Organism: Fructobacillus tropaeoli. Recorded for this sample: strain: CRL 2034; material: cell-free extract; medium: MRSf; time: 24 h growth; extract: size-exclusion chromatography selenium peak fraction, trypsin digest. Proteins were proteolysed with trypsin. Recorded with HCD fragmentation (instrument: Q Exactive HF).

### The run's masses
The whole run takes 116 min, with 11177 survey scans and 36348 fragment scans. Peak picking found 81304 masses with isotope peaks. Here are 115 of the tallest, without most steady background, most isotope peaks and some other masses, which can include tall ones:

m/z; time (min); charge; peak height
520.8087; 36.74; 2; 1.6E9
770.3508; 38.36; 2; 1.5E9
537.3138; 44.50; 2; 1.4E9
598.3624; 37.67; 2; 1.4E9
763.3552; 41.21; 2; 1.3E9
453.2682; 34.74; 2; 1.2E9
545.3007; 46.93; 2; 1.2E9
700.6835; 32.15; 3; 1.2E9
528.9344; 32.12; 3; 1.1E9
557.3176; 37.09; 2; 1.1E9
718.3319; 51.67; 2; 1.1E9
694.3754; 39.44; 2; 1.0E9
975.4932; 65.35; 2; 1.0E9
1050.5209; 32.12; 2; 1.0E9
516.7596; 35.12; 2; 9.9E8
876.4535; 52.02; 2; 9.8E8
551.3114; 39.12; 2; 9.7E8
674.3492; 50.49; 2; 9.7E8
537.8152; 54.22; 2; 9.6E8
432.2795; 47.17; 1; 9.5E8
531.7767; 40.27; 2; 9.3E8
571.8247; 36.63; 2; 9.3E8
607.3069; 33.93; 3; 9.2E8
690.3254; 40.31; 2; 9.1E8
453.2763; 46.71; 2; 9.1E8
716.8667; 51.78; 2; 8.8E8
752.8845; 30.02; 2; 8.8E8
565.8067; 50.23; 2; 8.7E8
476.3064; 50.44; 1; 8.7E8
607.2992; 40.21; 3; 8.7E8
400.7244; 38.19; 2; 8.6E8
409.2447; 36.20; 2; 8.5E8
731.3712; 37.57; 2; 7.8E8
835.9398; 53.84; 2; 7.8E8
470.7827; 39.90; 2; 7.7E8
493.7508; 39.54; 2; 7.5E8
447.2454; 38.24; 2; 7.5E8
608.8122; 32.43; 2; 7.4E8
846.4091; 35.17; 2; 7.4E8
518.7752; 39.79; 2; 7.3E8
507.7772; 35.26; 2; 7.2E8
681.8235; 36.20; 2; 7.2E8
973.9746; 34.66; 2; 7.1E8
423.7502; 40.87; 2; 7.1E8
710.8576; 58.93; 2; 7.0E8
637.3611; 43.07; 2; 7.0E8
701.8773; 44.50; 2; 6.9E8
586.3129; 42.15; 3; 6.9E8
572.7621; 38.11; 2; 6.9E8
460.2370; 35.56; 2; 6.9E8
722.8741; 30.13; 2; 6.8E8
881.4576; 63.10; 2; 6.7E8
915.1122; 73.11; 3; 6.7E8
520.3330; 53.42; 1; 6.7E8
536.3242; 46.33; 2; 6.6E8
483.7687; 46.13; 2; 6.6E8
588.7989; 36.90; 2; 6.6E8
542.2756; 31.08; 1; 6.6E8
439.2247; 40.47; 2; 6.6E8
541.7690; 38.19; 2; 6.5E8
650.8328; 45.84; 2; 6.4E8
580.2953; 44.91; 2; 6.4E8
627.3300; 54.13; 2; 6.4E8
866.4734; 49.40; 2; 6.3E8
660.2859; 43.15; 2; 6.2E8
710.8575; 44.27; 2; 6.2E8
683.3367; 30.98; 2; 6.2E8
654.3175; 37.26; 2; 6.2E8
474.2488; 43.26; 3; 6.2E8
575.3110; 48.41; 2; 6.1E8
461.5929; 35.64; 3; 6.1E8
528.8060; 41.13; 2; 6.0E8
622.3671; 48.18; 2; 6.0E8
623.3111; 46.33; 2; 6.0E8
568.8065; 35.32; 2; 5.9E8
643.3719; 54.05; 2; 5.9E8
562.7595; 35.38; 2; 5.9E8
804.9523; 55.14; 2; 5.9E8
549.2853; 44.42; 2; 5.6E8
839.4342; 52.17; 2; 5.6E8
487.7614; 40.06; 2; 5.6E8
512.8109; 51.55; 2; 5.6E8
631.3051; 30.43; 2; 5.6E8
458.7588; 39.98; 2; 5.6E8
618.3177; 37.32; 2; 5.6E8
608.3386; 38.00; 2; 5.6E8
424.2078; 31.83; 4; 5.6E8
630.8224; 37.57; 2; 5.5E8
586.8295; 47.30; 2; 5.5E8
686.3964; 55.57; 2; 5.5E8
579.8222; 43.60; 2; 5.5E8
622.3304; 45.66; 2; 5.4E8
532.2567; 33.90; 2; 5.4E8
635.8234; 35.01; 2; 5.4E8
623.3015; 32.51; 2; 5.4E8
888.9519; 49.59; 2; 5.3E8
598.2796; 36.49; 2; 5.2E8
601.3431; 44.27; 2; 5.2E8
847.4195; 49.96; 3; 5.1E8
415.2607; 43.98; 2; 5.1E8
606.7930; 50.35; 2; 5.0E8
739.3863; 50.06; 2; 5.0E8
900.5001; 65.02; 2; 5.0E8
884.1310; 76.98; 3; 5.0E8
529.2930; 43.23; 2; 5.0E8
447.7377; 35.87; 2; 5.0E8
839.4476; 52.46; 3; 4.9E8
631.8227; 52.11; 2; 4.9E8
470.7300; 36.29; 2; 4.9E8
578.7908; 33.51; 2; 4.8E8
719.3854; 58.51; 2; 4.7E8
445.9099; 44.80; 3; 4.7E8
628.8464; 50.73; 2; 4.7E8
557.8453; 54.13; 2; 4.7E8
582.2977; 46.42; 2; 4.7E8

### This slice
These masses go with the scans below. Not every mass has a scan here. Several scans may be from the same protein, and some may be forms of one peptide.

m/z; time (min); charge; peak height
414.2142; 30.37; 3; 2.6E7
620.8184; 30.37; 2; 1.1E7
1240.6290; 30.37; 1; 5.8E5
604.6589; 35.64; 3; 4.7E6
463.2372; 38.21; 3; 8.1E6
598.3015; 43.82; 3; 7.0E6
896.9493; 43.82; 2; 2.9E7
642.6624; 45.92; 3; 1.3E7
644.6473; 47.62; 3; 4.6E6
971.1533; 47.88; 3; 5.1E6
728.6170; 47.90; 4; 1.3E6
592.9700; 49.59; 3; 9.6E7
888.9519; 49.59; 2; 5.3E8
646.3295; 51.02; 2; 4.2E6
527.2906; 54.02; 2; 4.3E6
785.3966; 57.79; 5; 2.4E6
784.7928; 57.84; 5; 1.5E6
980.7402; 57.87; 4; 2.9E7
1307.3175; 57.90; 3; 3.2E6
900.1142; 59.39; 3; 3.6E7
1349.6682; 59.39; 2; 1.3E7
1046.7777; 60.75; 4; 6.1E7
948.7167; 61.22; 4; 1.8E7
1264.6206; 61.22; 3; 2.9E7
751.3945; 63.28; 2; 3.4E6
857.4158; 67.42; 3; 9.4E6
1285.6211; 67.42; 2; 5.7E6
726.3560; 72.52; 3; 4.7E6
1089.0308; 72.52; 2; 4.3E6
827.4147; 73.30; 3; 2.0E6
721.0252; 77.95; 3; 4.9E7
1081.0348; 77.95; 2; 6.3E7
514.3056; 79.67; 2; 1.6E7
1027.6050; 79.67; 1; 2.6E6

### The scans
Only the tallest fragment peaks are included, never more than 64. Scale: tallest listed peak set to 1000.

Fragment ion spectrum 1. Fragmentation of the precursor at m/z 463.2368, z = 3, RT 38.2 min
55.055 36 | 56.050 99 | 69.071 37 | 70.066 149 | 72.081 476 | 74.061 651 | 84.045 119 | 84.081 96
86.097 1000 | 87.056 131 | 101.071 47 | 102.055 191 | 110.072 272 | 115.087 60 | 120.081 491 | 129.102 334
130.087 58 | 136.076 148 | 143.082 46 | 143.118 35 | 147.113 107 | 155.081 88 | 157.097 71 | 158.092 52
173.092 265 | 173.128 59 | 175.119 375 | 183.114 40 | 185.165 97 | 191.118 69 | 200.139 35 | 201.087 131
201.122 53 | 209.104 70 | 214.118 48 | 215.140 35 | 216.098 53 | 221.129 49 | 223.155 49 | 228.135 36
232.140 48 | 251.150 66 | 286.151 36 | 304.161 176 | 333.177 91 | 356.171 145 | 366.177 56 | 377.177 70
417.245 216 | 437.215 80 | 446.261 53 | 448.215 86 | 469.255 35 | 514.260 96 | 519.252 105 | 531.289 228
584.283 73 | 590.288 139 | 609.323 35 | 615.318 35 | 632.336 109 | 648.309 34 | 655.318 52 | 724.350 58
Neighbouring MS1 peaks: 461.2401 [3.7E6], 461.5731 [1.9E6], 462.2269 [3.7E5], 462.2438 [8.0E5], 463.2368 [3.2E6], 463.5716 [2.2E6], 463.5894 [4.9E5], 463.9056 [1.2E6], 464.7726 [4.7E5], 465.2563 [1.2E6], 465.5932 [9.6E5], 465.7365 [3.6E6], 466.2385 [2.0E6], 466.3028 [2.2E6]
Plausible peptides:
- FAHLDATTNLER (confidence 99%)
Interpreted peaks:
74.061	Imm-T
84.045	Imm-E-H2O
86.097	Imm-L/I
87.056	Imm-N
102.055	Imm-E
110.072	Imm-H
120.081	Imm-F
155.081	internal AT-H2O
158.092	y1-NH3
173.092	internal AT
175.119	y1
191.118	a2
200.139	internal NL-CO
209.104	internal AH
216.098	internal TN
223.155	internal HL-CO
228.135	internal NL
251.150	internal HL
286.151	y2-H2O
304.161	y2
356.171	b3
366.177	internal HLD
417.245	y3
437.215	internal AHLD
469.255	b4
514.260	y4-NH3
531.289	y4
584.283	b5
632.336	y5
655.318	b6

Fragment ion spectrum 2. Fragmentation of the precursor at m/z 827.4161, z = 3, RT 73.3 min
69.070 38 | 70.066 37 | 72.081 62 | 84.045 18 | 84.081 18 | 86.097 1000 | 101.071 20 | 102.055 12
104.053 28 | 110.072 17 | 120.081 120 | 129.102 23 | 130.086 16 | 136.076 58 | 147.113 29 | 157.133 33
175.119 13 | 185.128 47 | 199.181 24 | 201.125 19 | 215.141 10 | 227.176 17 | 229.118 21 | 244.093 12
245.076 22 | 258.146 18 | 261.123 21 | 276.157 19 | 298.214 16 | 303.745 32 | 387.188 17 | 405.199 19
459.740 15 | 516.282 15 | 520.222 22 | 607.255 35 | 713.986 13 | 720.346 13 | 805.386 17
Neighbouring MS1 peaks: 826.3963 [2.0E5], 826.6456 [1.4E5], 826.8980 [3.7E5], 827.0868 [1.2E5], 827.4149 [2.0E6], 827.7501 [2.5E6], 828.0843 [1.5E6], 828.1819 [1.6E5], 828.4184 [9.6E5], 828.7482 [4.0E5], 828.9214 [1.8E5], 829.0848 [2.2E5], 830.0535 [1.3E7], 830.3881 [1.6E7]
Plausible peptides:
- YRELQDIIAILGMDELSDEEK (confidence 90%)
Interpreted peaks:
84.045	Imm-E-H2O
84.081	Imm-K-NH3
86.097	Imm-L/I
101.071	Imm-Q
102.055	Imm-E
104.053	Imm-M
129.102	y1-H2O
130.086	y1-NH3
136.076	Imm-Y
147.113	y1
157.133	internal IA-CO
185.128	internal IA
199.181	internal II-CO
201.125	internal LS
227.176	internal II
229.118	internal DI
244.093	internal QD
245.076	internal DE
258.146	y2-H2O
276.157	y2
298.214	internal IIA
387.188	y3-H2O
405.199	y3
459.740	b7 2+
516.282	b8 2+
520.222	y4
607.255	y5
720.346	y6
805.386	b6

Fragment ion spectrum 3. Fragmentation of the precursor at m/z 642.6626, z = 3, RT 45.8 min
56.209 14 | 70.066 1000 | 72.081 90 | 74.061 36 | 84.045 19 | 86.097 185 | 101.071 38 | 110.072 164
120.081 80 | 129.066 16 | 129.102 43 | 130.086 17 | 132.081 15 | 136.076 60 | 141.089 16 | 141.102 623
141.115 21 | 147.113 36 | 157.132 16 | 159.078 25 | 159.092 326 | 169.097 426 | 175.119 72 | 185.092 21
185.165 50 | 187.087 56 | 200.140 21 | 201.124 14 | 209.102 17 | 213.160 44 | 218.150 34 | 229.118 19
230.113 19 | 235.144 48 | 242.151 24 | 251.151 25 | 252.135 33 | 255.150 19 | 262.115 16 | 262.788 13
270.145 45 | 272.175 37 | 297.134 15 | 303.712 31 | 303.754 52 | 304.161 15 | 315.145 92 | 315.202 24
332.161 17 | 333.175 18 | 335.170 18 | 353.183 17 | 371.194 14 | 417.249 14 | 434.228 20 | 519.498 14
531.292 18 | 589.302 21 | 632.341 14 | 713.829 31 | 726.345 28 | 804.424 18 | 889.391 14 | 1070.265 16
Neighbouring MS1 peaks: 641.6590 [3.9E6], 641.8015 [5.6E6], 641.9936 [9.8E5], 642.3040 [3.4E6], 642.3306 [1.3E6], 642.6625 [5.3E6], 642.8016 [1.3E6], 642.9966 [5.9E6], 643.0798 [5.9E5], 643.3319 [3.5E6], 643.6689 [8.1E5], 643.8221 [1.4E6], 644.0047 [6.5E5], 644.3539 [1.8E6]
Compared with scan 1, this peptide measures about 538.28 Da heavier. Recurring here: scan 1's y1, y2, y3, y4 and y5.
Plausible peptides:
- PAPATTFAHLDATTNLER (confidence 60%)
Interpreted peaks:
70.066	Imm-P
74.061	Imm-T
84.045	Imm-E-H2O
86.097	Imm-L/I
110.072	Imm-H
120.081	Imm-F
141.102	a2
169.097	b2
175.119	y1
201.124	internal LD-CO
229.118	internal LD
251.151	internal HL
252.135	internal PAT-H2O
270.145	internal PAT
304.161	y2
371.194	internal PATT
417.249	y3
531.292	y4
589.302	internal PATTFA
632.341	y5
804.424	y7

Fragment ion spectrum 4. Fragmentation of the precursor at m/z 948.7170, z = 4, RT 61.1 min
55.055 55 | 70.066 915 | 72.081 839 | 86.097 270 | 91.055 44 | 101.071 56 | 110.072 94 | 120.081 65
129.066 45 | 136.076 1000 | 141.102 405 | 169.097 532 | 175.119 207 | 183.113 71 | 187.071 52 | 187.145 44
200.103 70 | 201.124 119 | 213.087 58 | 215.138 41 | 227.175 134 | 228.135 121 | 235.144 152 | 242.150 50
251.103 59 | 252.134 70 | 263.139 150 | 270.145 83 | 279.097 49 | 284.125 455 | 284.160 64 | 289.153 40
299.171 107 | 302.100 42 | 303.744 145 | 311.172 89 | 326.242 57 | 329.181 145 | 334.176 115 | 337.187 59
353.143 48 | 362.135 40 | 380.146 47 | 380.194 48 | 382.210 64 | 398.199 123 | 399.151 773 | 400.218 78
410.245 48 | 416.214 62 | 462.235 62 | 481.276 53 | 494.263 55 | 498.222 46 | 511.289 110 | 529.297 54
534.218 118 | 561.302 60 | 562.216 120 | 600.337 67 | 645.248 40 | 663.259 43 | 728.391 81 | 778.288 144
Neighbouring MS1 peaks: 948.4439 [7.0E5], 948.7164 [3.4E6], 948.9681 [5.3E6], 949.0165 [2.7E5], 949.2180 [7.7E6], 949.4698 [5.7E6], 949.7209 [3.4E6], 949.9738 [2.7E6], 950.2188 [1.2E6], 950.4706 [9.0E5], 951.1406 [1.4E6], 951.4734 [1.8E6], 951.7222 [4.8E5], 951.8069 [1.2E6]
Plausible peptides:
- GAVTSIQAVYVPADDYTDPAPATTFAHLDATTNLER (confidence 60%)
Interpreted peaks:
70.066	Imm-P
72.081	Imm-V
86.097	Imm-L/I
101.071	a2
110.072	Imm-H
120.081	Imm-F
129.066	b2
136.076	Imm-Y
141.102	internal PA-CO
169.097	internal PA
175.119	y1
183.113	internal VT-H2O
187.071	internal AD
200.103	internal QA
201.124	internal VT
213.087	internal DP
228.135	b3
235.144	internal VY-CO
242.150	internal IQ
251.103	internal DY-CO
252.134	internal PAT-H2O
263.139	internal VY
270.145	internal PAT
279.097	internal DY
284.125	internal PAD
299.171	internal QAV
302.100	internal ADD
311.172	b4-H2O
329.181	b4
334.176	internal AVY
337.187	internal PAPA
362.135	internal DYT-H2O
380.146	internal DYT
398.199	b5-H2O
399.151	internal PADD
400.218	y3-NH3
416.214	b5
462.235	internal QAVY
511.289	b6-H2O
529.297	b6
562.216	internal PADDY
663.259	internal PADDYT
728.391	b8

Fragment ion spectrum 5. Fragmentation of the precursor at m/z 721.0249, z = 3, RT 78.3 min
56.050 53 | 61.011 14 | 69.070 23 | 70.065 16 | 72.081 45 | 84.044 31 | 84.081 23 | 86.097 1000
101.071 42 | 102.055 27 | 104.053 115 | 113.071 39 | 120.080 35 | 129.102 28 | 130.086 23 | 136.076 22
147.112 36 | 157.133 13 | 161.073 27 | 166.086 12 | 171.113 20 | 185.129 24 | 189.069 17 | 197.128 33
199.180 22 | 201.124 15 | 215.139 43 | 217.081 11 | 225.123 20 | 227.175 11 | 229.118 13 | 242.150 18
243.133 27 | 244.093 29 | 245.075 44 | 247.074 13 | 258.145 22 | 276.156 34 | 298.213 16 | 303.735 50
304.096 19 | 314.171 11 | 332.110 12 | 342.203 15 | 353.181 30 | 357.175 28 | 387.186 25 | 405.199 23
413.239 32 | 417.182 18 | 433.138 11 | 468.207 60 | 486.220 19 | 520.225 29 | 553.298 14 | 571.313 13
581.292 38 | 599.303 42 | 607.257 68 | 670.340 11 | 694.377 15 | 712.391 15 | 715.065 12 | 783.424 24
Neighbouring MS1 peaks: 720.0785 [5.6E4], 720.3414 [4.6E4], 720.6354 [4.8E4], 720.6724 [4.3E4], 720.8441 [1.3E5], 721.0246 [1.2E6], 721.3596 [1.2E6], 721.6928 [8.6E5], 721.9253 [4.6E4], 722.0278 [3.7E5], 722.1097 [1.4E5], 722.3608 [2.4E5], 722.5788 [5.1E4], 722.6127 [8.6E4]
Against scan 2, the neutral mass is about 319.17 Da lighter. Shared peaks include scan 2's y1, y2, y3, y4 and y5. Moved by the same mass: that scan's b6 to 486.220 (b4 here).
Plausible peptides:
- ELQDIIAILGMDELSDEEK (confidence 99%)
Interpreted peaks:
84.044	Imm-E-H2O
84.081	Imm-K-NH3
86.097	Imm-L/I
101.071	Imm-Q
102.055	a1
104.053	Imm-M
129.102	y1-H2O
130.086	y1-NH3
147.112	y1
157.133	internal IA-CO
161.073	internal GM-CO
171.113	internal LG
185.129	internal IA
189.069	internal GM
199.180	internal II-CO
201.124	internal LS
215.139	a2
217.081	internal DE-CO
225.123	b2-H2O
227.175	internal II
229.118	internal DI
242.150	internal LQ
243.133	b2
244.093	internal QD
245.075	internal DE
247.074	internal MD
258.145	y2-H2O
276.156	y2
298.213	internal IIA
304.096	internal GMD
332.110	internal SDE
342.203	internal DII
353.181	b3-H2O
357.175	internal LQD
387.186	y3-H2O
405.199	y3
413.239	internal DIIA
417.182	internal LGMD
433.138	internal GMDE
468.207	b4-H2O
486.220	b4
520.225	y4
571.313	a5
581.292	b5-H2O
599.303	b5
607.257	y5
694.377	b6-H2O
712.391	b6
783.424	b7

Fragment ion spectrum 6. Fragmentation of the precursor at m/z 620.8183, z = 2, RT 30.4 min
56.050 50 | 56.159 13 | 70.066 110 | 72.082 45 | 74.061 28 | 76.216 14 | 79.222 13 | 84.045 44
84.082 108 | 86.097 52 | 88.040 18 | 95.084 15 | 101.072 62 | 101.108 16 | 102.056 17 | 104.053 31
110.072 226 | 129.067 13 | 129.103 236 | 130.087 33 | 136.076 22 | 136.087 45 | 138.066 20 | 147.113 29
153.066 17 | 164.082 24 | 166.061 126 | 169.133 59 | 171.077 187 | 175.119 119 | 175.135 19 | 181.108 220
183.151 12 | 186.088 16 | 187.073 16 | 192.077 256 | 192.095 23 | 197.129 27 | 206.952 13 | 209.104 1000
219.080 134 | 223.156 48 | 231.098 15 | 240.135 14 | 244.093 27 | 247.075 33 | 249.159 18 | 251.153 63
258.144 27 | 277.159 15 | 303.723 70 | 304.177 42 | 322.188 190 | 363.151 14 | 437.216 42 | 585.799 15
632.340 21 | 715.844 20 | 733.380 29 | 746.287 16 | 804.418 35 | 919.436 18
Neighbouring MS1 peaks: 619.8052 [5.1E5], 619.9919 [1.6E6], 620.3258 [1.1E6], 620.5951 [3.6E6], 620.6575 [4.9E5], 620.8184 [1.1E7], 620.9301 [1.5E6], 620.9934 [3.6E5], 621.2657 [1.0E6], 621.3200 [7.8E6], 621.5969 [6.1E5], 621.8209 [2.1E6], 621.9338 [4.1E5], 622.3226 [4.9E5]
Against scan 1, the neutral mass is about 147.07 Da lighter. Recurring here: that scan's y1 and y5. Moved by the same mass: that scan's b3 to 209.104 (b2 here), b4 to 322.188 (b3 here), b5 to 437.216 (b4 here).
Plausible peptides:
- AHLDATTNLER (confidence 99%)
Interpreted peaks:
74.061	Imm-T
84.045	Imm-E-H2O
86.097	Imm-L/I
88.040	Imm-D
102.056	Imm-E
110.072	Imm-H
175.119	y1
181.108	a2
187.073	internal DA
209.104	b2
223.156	internal HL-CO
251.153	internal HL
304.177	b3-H2O
322.188	b3
437.216	b4
632.340	y5
733.380	y6
804.418	y7
919.436	y8

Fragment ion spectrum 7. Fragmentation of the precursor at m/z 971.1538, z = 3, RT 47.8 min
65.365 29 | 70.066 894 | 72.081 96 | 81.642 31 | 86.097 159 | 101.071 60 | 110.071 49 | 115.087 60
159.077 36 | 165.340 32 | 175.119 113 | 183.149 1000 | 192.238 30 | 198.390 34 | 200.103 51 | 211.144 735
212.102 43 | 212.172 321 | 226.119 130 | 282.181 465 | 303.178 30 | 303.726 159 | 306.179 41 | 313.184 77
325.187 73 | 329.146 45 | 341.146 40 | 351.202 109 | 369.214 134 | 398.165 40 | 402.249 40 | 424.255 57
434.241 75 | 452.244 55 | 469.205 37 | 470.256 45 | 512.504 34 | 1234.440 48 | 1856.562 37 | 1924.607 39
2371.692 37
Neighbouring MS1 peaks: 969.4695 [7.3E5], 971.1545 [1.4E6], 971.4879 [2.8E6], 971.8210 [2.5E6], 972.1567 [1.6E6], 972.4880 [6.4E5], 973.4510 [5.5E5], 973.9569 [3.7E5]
Plausible peptides:
- PLASTSSALDPQVVGQEHYEVATEVQR (confidence 90%)
Interpreted peaks:
70.066	Imm-P
72.081	Imm-V
86.097	Imm-L/I
101.071	Imm-Q
110.071	Imm-H
159.077	internal AS
175.119	y1
183.149	a2
211.144	b2
226.119	internal PQ
282.181	b3
303.178	y2
325.187	internal PQV
341.146	internal DPQ
351.202	b4-H2O
369.214	b4
402.249	y3
424.255	internal PQVV
470.256	b5

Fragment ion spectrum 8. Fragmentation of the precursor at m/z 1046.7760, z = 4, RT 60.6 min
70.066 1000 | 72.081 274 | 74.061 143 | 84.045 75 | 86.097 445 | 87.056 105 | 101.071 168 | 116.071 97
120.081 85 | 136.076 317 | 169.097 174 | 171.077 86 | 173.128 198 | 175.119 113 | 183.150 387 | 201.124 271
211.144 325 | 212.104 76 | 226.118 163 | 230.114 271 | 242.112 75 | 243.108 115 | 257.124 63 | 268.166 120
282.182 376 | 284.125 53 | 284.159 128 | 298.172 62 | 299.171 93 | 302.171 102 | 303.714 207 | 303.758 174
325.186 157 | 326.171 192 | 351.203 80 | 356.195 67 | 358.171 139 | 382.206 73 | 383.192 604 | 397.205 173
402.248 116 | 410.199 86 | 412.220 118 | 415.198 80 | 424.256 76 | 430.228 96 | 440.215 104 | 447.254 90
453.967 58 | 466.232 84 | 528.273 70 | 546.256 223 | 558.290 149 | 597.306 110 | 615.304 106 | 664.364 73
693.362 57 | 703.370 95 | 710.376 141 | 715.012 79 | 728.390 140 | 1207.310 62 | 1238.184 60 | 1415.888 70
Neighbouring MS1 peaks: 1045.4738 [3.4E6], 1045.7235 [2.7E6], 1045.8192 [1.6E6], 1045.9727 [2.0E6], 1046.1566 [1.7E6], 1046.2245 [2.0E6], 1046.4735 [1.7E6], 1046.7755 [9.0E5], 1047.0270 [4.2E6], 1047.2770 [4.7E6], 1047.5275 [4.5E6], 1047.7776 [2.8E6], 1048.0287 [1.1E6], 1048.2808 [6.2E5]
Plausible peptides:
- SLTQQGIYPAVDPLASTSSALDPQVVGQEHYEVATEVQR (confidence 60%)
Interpreted peaks:
70.066	Imm-P
72.081	Imm-V
74.061	Imm-T
84.045	Imm-E-H2O
86.097	Imm-L/I
101.071	Imm-Q
136.076	Imm-Y
173.128	a2
175.119	y1
201.124	b2
268.166	internal PAV
282.182	internal PLA
284.159	b3-H2O
299.171	internal QGI
302.171	b3
325.186	internal PQV
326.171	internal DPL
358.171	internal TQQ
383.192	internal PAVD
402.248	y3
412.220	b4-H2O
424.256	internal PQVV
430.228	b4
440.215	internal DPQV
558.290	b5
597.306	b6-H2O
615.304	b6
703.370	y6
710.376	b7-H2O
728.390	b7

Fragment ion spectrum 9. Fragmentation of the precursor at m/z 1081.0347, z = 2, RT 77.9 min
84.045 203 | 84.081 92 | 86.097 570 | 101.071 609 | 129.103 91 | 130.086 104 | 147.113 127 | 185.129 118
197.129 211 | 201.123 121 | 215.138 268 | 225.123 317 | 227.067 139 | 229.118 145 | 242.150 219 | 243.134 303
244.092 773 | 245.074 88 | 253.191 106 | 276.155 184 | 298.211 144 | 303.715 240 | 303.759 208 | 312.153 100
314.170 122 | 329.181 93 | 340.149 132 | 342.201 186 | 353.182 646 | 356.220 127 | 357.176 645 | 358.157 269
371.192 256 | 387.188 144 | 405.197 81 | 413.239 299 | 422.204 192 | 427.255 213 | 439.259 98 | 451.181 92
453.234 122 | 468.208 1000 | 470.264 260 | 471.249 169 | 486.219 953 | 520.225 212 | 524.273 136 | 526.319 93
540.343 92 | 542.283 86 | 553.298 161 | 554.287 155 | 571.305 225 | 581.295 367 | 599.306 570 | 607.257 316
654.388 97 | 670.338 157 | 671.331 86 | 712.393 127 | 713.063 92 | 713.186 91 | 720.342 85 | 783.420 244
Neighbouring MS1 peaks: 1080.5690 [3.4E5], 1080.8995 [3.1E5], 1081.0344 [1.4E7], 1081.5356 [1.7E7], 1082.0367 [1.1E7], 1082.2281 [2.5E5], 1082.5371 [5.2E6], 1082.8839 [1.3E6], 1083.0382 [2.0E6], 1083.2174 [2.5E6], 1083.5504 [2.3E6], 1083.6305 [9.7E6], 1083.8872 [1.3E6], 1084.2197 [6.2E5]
Same neutral mass as scan 5, in a different charge state and at about the same time. Shared peaks include scan 5's b5, b6, b7, y1, y2, y3, y4 and y5.
Plausible peptides:
- ELQDIIAILGMDELSDEEK (confidence 99%)
Interpreted peaks:
84.045	Imm-E-H2O
84.081	Imm-K-NH3
86.097	Imm-L/I
101.071	Imm-Q
129.103	y1-H2O
130.086	y1-NH3
147.113	y1
185.129	internal IA
201.123	internal LS
215.138	a2
225.123	b2-H2O
227.067	internal DE-H2O
229.118	internal DI
242.150	internal LQ
243.134	b2
244.092	internal QD
245.074	internal DE
276.155	y2
298.211	internal IIA
342.201	internal DII
353.182	b3-H2O
357.176	internal LQD
371.192	b3
387.188	y3-H2O
405.197	y3
413.239	internal DIIA
468.208	b4-H2O
470.264	internal LQDI
486.219	b4
520.225	y4
571.305	a5
581.295	b5-H2O
599.306	b5
607.257	y5
712.393	b6
720.342	y6
783.420	b7

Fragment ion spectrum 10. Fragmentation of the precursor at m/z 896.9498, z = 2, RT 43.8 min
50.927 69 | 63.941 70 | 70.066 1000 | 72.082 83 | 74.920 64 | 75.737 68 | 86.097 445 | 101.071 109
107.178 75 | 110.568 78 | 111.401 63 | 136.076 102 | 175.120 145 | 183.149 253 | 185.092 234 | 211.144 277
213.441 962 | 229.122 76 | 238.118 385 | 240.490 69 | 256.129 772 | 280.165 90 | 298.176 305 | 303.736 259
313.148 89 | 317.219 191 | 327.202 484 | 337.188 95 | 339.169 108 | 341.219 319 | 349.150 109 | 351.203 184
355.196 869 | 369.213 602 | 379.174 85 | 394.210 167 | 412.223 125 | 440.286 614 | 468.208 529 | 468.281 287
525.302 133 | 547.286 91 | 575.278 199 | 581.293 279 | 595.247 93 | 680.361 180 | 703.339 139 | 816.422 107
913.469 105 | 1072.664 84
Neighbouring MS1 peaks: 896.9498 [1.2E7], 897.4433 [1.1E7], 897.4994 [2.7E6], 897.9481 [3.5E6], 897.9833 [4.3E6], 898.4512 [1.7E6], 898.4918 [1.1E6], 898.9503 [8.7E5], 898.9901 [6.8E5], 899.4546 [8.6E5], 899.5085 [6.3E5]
Plausible peptides:
- IPSAVGYQPTLASEM[+15.9949]GR (confidence 99%)
Interpreted peaks:
70.066	Imm-P
72.082	Imm-V
86.097	Imm-L/I
101.071	Imm-Q
136.076	Imm-Y
175.120	y1
183.149	a2
211.144	b2
238.118	internal PSA-H2O
256.129	internal PSA
280.165	b3-H2O
298.176	b3
341.219	a4
349.150	internal GYQ
351.203	b4-H2O
355.196	internal PSAV
369.213	b4
379.174	y3
440.286	a5
468.281	b5
525.302	b6
575.278	internal PSAVGY
595.247	y5
816.422	b8
913.469	b9

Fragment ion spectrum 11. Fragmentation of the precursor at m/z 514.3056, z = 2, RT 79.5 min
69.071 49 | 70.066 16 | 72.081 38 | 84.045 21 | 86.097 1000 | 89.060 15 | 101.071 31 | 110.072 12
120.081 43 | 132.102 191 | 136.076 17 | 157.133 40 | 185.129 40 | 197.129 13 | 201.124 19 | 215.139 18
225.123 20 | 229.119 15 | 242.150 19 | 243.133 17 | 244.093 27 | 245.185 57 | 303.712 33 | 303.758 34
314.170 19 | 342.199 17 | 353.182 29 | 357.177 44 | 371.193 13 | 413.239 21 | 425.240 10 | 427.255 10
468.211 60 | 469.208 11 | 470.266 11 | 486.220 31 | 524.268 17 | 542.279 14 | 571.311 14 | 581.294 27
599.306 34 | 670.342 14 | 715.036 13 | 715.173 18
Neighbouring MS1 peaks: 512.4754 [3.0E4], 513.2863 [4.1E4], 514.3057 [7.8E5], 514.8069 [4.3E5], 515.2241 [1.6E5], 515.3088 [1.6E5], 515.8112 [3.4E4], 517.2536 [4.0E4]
Compared with scan 5, the neutral mass is about 1133.46 Da lighter. Recurring here: that scan's b2, b4 and b5.
Plausible peptides:
- ELQDIIAIL (confidence 99%)
Interpreted peaks:
84.045	Imm-E-H2O
86.097	Imm-L/I
101.071	Imm-Q
132.102	y1
157.133	internal IA-CO
185.129	internal IA
201.124	internal DI-CO
215.139	a2
225.123	b2-H2O
229.119	internal DI
242.150	internal LQ
243.133	b2
244.093	internal QD
245.185	y2
353.182	b3-H2O
357.177	internal LQD
371.193	b3
413.239	internal DIIA
468.211	b4-H2O
486.220	b4
571.311	a5
581.294	b5-H2O
599.306	b5

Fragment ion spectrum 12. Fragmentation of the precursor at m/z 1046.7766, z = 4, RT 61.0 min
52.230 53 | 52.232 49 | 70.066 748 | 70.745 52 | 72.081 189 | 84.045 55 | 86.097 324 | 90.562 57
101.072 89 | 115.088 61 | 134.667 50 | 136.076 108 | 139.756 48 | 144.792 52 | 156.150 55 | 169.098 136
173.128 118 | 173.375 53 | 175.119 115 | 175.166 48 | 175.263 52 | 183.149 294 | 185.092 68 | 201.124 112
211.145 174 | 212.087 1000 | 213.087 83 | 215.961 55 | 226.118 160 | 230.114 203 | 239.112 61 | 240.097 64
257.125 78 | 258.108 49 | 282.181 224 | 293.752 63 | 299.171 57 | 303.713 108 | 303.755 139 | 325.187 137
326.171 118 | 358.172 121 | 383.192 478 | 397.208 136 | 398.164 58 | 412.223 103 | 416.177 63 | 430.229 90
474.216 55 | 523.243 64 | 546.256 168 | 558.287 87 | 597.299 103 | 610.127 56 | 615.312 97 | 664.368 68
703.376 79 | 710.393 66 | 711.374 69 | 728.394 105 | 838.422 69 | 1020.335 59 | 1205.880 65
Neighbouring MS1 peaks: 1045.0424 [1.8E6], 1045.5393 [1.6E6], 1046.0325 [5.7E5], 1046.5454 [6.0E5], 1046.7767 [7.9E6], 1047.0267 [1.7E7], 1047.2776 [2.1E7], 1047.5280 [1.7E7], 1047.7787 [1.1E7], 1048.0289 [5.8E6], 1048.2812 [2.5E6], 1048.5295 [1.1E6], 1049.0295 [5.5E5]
Plausible peptides:
- SLTQQGIYPAVDPLASTSSALDPQVVGQEHYEVATEVQR (confidence 60%)
Interpreted peaks:
70.066	Imm-P
72.081	Imm-V
84.045	Imm-E-H2O
86.097	Imm-L/I
101.072	Imm-Q
136.076	Imm-Y
173.128	a2
175.119	y1
201.124	b2
282.181	internal PLA
299.171	internal QGI
325.187	internal PQV
326.171	internal DPL
358.172	internal TQQ
383.192	internal PAVD
397.208	internal DPLA
412.223	b4-H2O
430.229	b4
558.287	b5
597.299	b6-H2O
615.312	b6
703.376	y6
710.393	b7-H2O
711.374	b7-NH3
728.394	b7

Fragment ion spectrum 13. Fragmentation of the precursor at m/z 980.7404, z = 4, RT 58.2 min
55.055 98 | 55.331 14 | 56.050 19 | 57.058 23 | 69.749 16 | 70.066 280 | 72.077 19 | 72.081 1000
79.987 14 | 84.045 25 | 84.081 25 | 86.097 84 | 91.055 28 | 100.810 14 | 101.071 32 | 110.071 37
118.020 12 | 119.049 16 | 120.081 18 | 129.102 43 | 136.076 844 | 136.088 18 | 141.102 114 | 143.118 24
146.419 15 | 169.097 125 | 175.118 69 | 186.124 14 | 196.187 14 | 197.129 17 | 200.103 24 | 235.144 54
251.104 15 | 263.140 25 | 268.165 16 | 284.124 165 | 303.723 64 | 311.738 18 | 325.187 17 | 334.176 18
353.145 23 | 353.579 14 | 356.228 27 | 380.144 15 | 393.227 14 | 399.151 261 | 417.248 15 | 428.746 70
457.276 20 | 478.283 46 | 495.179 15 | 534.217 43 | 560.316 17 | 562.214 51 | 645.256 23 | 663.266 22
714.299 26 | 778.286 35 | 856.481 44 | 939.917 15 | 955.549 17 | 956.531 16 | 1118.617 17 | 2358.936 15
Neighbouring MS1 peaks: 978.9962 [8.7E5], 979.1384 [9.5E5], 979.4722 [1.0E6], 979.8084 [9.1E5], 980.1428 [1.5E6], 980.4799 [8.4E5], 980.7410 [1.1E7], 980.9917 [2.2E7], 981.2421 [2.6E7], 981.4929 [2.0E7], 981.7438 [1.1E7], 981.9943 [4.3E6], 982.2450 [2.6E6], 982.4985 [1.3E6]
Plausible peptides:
- KGAVTSIQAVYVPADDYTDPAPATTFAHLDATTNLER (confidence 90%)
Interpreted peaks:
70.066	Imm-P
72.081	Imm-V
84.045	Imm-E-H2O
84.081	Imm-K-NH3
86.097	Imm-L/I
101.071	Imm-Q
110.071	Imm-H
120.081	b3-H2O 2+
136.076	Imm-Y
169.097	b2-NH3
175.118	y1
186.124	b2
197.129	internal VP
200.103	internal QA
235.144	internal VY-CO
263.140	internal VY
268.165	internal VPA
284.124	internal PAD
334.176	internal AVY
356.228	b4
380.144	internal DYT
393.227	b8 2+
399.151	internal PADD
417.248	y3
428.746	b9 2+
457.276	b5
478.283	b10 2+
562.214	internal PADDY
856.481	b9
955.549	b10
1118.617	b11

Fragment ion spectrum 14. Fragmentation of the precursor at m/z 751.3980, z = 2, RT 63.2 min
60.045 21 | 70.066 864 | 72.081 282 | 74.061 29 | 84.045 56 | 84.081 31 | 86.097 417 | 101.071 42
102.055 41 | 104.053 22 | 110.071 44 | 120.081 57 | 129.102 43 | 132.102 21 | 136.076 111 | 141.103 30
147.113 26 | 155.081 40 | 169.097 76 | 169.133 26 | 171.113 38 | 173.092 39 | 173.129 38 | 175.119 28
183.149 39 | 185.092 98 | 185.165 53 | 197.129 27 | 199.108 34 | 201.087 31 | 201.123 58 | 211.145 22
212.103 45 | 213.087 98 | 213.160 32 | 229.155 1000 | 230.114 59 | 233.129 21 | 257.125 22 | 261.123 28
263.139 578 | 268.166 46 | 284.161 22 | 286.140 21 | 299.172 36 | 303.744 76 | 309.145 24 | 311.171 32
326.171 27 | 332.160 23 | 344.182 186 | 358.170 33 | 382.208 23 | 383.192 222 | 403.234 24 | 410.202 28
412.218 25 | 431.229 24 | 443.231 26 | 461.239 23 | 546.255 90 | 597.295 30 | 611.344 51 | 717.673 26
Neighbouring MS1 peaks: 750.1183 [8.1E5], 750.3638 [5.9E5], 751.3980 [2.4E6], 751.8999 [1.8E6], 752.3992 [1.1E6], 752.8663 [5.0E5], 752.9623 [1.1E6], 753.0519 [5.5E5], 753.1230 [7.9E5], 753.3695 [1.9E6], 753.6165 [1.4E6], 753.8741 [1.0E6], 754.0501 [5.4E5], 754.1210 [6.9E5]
Plausible peptides:
- SLTQQGIYPAVDPL (confidence 50%)
Interpreted peaks:
60.045	a1
70.066	Imm-P
72.081	Imm-V
74.061	Imm-T
84.045	Imm-Q-NH3
86.097	Imm-L/I
101.071	Imm-Q
132.102	y1
136.076	Imm-Y
141.103	internal PA-CO
169.097	internal PA
171.113	internal GI
173.129	a2
185.092	internal DP-CO
201.123	b2
211.145	y2-H2O
212.103	internal TQ-H2O
213.087	internal DP
229.155	y2
230.114	internal TQ
233.129	internal YP-CO
257.125	internal QQ
261.123	internal YP
268.166	internal PAV
284.161	b3-H2O
286.140	internal AVD
299.172	internal QGI
326.171	y3-H2O
332.160	internal YPA
344.182	y3
358.170	internal TQQ
383.192	internal PAVD
412.218	b4-H2O
431.229	internal GIYP
597.295	b6-H2O
611.344	y6

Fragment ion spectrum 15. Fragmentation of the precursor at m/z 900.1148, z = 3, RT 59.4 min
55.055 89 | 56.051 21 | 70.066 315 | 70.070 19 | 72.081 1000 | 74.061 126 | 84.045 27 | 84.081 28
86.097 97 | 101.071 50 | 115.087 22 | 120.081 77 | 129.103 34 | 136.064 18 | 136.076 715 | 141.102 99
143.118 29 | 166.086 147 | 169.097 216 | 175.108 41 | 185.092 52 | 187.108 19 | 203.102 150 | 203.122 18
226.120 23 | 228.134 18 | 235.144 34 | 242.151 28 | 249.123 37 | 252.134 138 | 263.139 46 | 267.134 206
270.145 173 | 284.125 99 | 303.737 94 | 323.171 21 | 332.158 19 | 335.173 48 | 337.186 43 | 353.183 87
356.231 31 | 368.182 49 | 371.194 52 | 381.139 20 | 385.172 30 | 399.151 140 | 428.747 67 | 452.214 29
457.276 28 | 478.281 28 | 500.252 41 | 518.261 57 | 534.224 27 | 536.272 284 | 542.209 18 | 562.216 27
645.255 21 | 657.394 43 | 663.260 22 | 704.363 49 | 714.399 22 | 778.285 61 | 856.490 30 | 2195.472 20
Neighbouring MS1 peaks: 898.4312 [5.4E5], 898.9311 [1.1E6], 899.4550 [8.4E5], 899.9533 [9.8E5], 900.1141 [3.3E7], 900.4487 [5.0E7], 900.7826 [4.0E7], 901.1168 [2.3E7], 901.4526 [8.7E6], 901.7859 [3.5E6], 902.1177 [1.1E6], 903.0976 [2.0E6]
Relative to scan 13, this peptide measures about 1221.61 Da lighter. The peaks in common include scan 13's b4, b5, b9, b9 2+ and b10 2+.
Plausible peptides:
- KGAVTSIQAVYVPADDYTDPAPATTF (confidence 90%)
Interpreted peaks:
70.066	Imm-P
72.081	Imm-V
74.061	Imm-T
84.045	Imm-Q-NH3
84.081	Imm-K-NH3
86.097	Imm-L/I
101.071	Imm-Q
120.081	b3-H2O 2+
136.076	Imm-Y
166.086	y1
169.097	b2-NH3
175.108	internal TT-CO
185.092	internal TT-H2O
203.102	internal TT
228.134	internal GAV
235.144	internal VY-CO
242.151	internal IQ
249.123	y2-H2O
252.134	internal PAT-H2O
263.139	internal VY
267.134	y2
270.145	internal PAT
284.125	internal PAD
337.186	internal PAPA
356.231	b4
368.182	y3
371.194	internal PATT
385.172	internal TDPA
399.151	internal PADD
428.747	b9 2+
457.276	b5
478.281	b10 2+
518.261	y5-H2O
536.272	y5
562.216	internal PADDY
657.394	b7
663.260	internal PADDYT
704.363	y7
856.490	b9

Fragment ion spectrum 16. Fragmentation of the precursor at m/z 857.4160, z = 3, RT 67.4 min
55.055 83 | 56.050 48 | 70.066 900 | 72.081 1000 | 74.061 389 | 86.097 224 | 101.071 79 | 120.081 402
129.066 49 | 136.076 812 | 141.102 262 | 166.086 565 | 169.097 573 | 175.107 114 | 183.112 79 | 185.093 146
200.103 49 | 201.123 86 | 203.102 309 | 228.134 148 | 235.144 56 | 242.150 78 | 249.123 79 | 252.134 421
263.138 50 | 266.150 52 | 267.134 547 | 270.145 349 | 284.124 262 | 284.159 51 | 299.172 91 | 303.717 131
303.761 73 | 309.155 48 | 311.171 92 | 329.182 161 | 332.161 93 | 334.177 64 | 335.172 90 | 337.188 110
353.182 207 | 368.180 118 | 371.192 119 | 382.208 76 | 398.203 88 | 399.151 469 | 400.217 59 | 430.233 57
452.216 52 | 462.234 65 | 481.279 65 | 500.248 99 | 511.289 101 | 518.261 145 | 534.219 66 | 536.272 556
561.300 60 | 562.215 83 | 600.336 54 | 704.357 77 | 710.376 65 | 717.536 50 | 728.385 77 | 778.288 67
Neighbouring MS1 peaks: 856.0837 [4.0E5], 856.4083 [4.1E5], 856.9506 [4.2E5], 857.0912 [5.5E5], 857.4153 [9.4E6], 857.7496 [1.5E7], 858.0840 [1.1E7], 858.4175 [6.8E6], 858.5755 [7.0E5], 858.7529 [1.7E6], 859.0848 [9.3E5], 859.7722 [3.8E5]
Relative to scan 15, this peptide measures about 128.10 Da lighter. Recurring here: that scan's y1, y2, y3, y5 and y7. Moved by the same mass: that scan's b4 to 228.134 (b3 here), b5 to 329.182 (b4 here), b9 to 728.385 (b8 here).
Plausible peptides:
- GAVTSIQAVYVPADDYTDPAPATTF (confidence 90%)
Interpreted peaks:
70.066	Imm-P
72.081	Imm-V
74.061	Imm-T
86.097	Imm-L/I
101.071	a2
120.081	Imm-F
129.066	b2
136.076	Imm-Y
141.102	internal PA-CO
166.086	y1
169.097	internal PA
175.107	internal TT-CO
183.112	internal VT-H2O
185.093	internal TT-H2O
200.103	internal QA
201.123	internal VT
203.102	internal TT
228.134	b3
235.144	internal VY-CO
242.150	internal IQ
249.123	y2-H2O
252.134	internal PAT-H2O
263.138	internal VY
266.150	internal PAP
267.134	y2
270.145	internal PAT
284.124	internal PAD
299.172	internal QAV
311.171	b4-H2O
329.182	b4
334.177	internal AVY
337.188	internal PAPA
368.180	y3
371.192	internal PATT
398.203	b5-H2O
399.151	internal PADD
400.217	internal SIQA
430.233	internal TSIQ
462.234	internal QAVY
511.289	b6-H2O
518.261	y5-H2O
536.272	y5
562.215	internal PADDY
704.357	y7
710.376	b8-H2O
728.385	b8

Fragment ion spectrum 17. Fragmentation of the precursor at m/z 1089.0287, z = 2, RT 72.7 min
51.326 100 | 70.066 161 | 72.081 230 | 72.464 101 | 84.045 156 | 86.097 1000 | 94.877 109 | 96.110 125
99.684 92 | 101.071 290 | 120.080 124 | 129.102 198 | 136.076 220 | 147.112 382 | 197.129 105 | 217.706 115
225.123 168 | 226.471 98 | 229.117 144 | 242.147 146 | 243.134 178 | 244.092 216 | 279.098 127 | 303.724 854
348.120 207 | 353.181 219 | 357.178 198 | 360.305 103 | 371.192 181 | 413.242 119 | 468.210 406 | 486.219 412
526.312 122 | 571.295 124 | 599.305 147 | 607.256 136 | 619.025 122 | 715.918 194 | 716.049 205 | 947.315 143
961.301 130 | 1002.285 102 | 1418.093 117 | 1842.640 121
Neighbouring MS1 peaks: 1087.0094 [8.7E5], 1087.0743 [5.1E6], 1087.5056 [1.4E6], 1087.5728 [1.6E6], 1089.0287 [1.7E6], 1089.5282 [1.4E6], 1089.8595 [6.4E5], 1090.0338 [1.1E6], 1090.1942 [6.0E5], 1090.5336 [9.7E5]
Compared with scan 9, this peptide measures about 15.99 Da heavier. Shared peaks include scan 9's b2, b3, b4, b5, y1 and y5.
Plausible peptides:
- ELQDIIAILGM[+15.9949]DELSDEEK (confidence 90%)
Interpreted peaks:
84.045	Imm-E-H2O
86.097	Imm-L/I
101.071	Imm-Q
129.102	y1-H2O
147.112	y1
225.123	b2-H2O
243.134	b2
353.181	b3-H2O
357.178	internal LQD
371.192	b3
413.242	internal DIIA
468.210	b4-H2O
486.219	b4
599.305	b5
607.256	y5

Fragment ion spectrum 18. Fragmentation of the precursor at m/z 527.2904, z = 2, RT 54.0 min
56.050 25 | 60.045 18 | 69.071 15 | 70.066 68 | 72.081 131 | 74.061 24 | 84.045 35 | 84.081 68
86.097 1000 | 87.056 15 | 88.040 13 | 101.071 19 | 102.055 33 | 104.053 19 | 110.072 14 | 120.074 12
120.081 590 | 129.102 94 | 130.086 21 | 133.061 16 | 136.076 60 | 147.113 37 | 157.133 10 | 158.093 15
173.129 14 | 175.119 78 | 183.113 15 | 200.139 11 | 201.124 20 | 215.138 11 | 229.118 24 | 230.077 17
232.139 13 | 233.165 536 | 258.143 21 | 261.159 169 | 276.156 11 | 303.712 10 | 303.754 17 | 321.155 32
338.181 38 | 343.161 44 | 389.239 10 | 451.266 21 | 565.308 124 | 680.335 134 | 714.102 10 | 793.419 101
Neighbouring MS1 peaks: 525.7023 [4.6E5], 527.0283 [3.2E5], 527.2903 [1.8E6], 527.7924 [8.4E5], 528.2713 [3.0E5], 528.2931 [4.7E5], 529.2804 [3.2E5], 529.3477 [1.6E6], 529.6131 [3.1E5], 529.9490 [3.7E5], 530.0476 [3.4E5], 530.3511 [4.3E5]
Plausible peptides:
- LFIDNIYR (confidence 99%)
Interpreted peaks:
86.097	Imm-L/I
87.056	Imm-N
88.040	Imm-D
120.081	Imm-F
136.076	Imm-Y
158.093	y1-NH3
175.119	y1
201.124	internal ID-CO
229.118	internal ID
230.077	internal DN
233.165	a2
261.159	b2
321.155	y2-NH3
338.181	y2
343.161	internal IDN
451.266	y3
565.308	y4
680.335	y5
793.419	y6

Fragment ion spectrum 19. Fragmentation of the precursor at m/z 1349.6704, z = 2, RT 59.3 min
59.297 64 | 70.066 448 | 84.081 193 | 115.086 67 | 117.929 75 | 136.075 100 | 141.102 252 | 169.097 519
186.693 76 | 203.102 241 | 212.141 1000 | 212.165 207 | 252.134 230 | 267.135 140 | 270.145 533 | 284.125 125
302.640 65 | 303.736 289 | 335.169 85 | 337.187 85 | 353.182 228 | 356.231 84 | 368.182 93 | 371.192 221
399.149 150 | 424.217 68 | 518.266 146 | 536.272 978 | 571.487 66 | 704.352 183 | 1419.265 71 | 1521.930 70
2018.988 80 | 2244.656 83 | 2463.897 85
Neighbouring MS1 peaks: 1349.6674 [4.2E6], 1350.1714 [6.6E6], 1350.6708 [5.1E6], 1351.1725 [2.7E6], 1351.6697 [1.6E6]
The same neutral mass as scan 15, at another charge and at about the same time. The peaks in common include that scan's b4, y2, y3 and y5.
Plausible peptides:
- KGAVTSIQAVYVPADDYTDPAPATTF (confidence 60%)
Interpreted peaks:
70.066	Imm-P
84.081	Imm-K-NH3
136.075	Imm-Y
169.097	b2-NH3
252.134	internal PAT-H2O
267.135	y2
270.145	internal PAT
284.125	internal PAD
337.187	internal PAPA
356.231	b4
368.182	y3
371.192	internal PATT
399.149	internal PADD
518.266	y5-H2O
536.272	y5

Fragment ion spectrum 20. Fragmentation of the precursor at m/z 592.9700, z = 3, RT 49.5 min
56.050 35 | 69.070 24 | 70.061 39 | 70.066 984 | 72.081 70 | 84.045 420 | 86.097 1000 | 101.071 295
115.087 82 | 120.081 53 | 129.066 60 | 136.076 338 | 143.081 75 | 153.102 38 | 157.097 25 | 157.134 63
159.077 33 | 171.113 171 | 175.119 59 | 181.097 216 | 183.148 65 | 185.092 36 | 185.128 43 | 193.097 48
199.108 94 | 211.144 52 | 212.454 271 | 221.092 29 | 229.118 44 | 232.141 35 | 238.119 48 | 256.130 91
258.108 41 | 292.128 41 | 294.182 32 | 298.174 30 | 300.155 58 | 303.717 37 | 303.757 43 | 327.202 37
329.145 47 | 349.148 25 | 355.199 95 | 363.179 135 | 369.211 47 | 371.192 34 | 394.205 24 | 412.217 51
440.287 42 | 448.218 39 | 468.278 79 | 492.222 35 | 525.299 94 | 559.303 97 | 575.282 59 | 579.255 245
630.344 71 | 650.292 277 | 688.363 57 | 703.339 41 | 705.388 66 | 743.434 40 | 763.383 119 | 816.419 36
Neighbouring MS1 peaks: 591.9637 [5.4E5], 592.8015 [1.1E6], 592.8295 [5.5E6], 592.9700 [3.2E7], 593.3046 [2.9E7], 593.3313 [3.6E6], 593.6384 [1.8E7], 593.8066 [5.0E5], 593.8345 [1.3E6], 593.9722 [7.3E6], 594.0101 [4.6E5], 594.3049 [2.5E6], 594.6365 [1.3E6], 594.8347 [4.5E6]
Against scan 10, this peptide measures about 16.00 Da lighter. Shared peaks include scan 10's b2, b3, b4, b5, b6, b8 and y1. Moved by the same mass: that scan's y3 to 363.179, y5 to 579.255.
Plausible peptides:
- IPSAVGYQPTLASEMGR (confidence 99%)
Interpreted peaks:
70.066	Imm-P
72.081	Imm-V
84.045	Imm-E-H2O
86.097	Imm-L/I
101.071	Imm-Q
136.076	Imm-Y
157.097	internal VG
157.134	internal LA-CO
159.077	internal SA
171.113	internal AV
175.119	y1
181.097	internal PT-H2O
183.148	a2
185.092	internal PS
185.128	internal LA
193.097	internal GY-CO
199.108	internal PT
211.144	b2
221.092	internal GY
232.141	y2
238.119	internal PSA-H2O
256.130	internal PSA
292.128	internal YQ
298.174	b3
349.148	internal GYQ
355.199	internal PSAV
363.179	y3
369.211	b4
412.217	internal PSAVG
440.287	a5
448.218	internal VGYQ
468.278	b5
492.222	y4
525.299	b6
575.282	internal PSAVGY
579.255	y5
650.292	y6
688.363	b7
763.383	y7
816.419	b8

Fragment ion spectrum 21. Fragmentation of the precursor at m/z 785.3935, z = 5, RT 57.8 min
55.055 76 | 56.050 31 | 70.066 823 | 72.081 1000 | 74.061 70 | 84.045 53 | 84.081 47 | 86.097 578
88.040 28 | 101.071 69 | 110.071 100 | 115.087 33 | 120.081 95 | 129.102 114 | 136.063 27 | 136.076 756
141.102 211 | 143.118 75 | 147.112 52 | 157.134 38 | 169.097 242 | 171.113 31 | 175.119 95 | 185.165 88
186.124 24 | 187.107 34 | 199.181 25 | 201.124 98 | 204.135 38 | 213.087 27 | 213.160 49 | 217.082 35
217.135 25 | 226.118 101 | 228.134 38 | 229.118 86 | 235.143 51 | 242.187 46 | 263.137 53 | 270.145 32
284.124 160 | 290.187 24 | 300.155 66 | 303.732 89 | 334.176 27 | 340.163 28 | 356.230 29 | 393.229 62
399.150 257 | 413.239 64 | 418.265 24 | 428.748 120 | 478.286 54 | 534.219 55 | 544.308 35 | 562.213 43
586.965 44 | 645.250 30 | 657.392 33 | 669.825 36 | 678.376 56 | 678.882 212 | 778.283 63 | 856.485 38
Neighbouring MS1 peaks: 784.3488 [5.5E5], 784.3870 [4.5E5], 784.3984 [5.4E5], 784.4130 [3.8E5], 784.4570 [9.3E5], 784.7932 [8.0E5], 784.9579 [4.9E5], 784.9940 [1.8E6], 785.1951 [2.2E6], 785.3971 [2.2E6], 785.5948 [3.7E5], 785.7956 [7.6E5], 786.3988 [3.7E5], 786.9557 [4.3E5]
Plausible peptides: unknown

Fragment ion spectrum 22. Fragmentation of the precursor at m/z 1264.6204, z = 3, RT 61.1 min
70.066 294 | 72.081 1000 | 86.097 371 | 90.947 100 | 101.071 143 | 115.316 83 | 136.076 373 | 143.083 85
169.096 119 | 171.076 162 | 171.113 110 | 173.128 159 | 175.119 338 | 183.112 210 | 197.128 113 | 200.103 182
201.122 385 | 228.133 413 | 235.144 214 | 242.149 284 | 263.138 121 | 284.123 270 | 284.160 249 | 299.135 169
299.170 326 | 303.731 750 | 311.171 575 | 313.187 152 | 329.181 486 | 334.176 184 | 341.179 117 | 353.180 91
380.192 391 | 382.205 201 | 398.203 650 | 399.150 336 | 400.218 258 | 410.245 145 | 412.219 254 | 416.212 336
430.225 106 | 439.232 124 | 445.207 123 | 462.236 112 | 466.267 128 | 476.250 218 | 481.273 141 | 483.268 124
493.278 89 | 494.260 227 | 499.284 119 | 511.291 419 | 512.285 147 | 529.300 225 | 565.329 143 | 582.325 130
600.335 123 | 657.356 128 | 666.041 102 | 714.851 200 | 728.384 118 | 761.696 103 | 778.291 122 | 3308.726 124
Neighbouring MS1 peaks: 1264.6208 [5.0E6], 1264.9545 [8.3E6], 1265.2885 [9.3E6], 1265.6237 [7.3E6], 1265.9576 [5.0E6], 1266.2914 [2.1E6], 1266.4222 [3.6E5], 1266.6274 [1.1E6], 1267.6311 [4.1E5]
Against scan 13, the neutral mass is about 128.09 Da lighter. Shared peaks include that scan's y1. Moved by the same mass: scan 13's b4 to 228.133 (b3 here), b5 to 329.181 (b4 here), b9 to 728.384 (b8 here).
Plausible peptides:
- GAVTSIQAVYVPADDYTDPAPATTFAHLDATTNLER (confidence 60%)
Interpreted peaks:
70.066	Imm-P
72.081	Imm-V
86.097	Imm-L/I
101.071	a2
136.076	Imm-Y
169.096	internal PA
171.113	internal AV
173.128	internal VT-CO
175.119	y1
183.112	internal VT-H2O
197.128	internal VP
200.103	internal QA
201.122	internal VT
228.133	b3
235.144	internal VY-CO
242.149	internal IQ
263.138	internal VY
284.123	internal PAD
299.170	internal QAV
311.171	b4-H2O
313.187	internal IQA
329.181	b4
334.176	internal AVY
341.179	internal APAT
398.203	b5-H2O
399.150	internal PADD
400.218	y3-NH3
416.212	b5
462.236	internal QAVY
511.291	b6-H2O
529.300	b6
657.356	b7
728.384	b8

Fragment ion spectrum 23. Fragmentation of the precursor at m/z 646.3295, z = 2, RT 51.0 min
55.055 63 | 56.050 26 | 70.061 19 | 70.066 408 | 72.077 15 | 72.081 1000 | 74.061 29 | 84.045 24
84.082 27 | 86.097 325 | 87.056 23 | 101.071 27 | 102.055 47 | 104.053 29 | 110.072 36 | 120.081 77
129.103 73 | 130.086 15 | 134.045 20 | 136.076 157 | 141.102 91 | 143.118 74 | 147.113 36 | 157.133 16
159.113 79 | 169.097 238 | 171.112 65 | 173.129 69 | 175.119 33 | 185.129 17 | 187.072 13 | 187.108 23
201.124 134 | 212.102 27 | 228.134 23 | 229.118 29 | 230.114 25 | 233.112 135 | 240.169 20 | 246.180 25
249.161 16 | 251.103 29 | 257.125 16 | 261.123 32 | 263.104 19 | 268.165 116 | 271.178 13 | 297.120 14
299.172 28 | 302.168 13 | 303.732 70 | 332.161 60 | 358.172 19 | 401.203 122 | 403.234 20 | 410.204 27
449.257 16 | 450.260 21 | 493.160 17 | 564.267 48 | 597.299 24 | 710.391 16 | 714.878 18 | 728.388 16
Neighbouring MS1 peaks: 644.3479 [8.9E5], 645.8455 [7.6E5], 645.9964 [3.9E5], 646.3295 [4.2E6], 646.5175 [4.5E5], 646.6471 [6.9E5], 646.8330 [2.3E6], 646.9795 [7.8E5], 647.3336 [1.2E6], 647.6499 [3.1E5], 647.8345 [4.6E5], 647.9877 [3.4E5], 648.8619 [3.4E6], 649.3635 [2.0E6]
Plausible peptides:
- SLTQQGIYPAVD (confidence 50%)
Interpreted peaks:
70.066	Imm-P
72.081	Imm-V
74.061	Imm-T
84.045	Imm-Q-NH3
86.097	Imm-L/I
101.071	Imm-Q
134.045	y1
136.076	Imm-Y
141.102	internal PA-CO
143.118	internal GI-CO
169.097	internal PA
171.112	internal GI
173.129	a2
201.124	b2
212.102	internal TQ-H2O
230.114	internal TQ
233.112	y2
257.125	internal QQ
261.123	internal YP
268.165	internal PAV
299.172	internal QGI
302.168	b3
332.161	internal YPA
358.172	internal TQQ
401.203	y4
564.267	y5
597.299	b6-H2O
710.391	b7-H2O
728.388	b7

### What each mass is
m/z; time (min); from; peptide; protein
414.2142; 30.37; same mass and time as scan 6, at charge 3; AHLDATTNLER; atpD
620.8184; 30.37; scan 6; AHLDATTNLER; atpD
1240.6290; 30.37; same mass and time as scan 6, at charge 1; AHLDATTNLER; atpD
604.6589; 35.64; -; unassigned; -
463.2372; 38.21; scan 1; FAHLDATTNLER; atpD
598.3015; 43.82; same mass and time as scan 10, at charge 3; IPSAVGYQPTLASEM[+15.9949]GR; atpD
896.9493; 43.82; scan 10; IPSAVGYQPTLASEM[+15.9949]GR; atpD
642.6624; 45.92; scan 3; PAPATTFAHLDATTNLER (uncertain); atpD, if the peptide is right
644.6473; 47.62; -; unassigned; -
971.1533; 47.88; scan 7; PLASTSSALDPQVVGQEHYEVATEVQR; atpD
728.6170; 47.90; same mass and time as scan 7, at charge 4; PLASTSSALDPQVVGQEHYEVATEVQR; atpD
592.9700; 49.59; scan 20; IPSAVGYQPTLASEMGR; atpD
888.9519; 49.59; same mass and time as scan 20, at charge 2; IPSAVGYQPTLASEMGR; atpD
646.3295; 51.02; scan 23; SLTQQGIYPAVD (uncertain); atpD, if the peptide is right
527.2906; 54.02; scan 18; LFIDNIYR; atpD
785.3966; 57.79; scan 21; unassigned; -
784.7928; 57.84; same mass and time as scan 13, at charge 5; KGAVTSIQAVYVPADDYTDPAPATTFAHLDATTNLER; atpD
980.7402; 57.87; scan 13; KGAVTSIQAVYVPADDYTDPAPATTFAHLDATTNLER; atpD
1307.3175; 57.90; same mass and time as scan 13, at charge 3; KGAVTSIQAVYVPADDYTDPAPATTFAHLDATTNLER; atpD
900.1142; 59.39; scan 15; KGAVTSIQAVYVPADDYTDPAPATTF; atpD
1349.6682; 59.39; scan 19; KGAVTSIQAVYVPADDYTDPAPATTF (uncertain); atpD, if the peptide is right
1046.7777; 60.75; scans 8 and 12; SLTQQGIYPAVDPLASTSSALDPQVVGQEHYEVATEVQR (uncertain); atpD, if the peptide is right
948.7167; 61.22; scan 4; GAVTSIQAVYVPADDYTDPAPATTFAHLDATTNLER (uncertain); atpD, if the peptide is right
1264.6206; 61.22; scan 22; GAVTSIQAVYVPADDYTDPAPATTFAHLDATTNLER (uncertain); atpD, if the peptide is right
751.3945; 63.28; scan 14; SLTQQGIYPAVDPL (only a guess); atpD, if the peptide is right
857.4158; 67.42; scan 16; GAVTSIQAVYVPADDYTDPAPATTF; atpD
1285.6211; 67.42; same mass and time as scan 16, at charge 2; GAVTSIQAVYVPADDYTDPAPATTF; atpD
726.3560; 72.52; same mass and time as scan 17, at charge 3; ELQDIIAILGM[+15.9949]DELSDEEK; atpD
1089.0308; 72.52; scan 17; ELQDIIAILGM[+15.9949]DELSDEEK; atpD
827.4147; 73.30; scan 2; YRELQDIIAILGMDELSDEEK; atpD
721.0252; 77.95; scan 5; ELQDIIAILGMDELSDEEK; atpD
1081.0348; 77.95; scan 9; ELQDIIAILGMDELSDEEK; atpD
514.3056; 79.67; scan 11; ELQDIIAIL; atpD
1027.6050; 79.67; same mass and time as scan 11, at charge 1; ELQDIIAIL; atpD

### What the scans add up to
- Scans 1, 2, 5, 6, 7, 9, 10, 11, 13, 15, 16, 17, 18 and 20: 11 peptides of ATP synthase subunit beta (atpD, A0A3F3H0Q5). These scans cover residues 244-251, 266-282, 292-328, 341-367 and 372-392 of its 466 residues. Scans 3, 4, 8, 12, 14, 19, 22 and 23 may belong here too.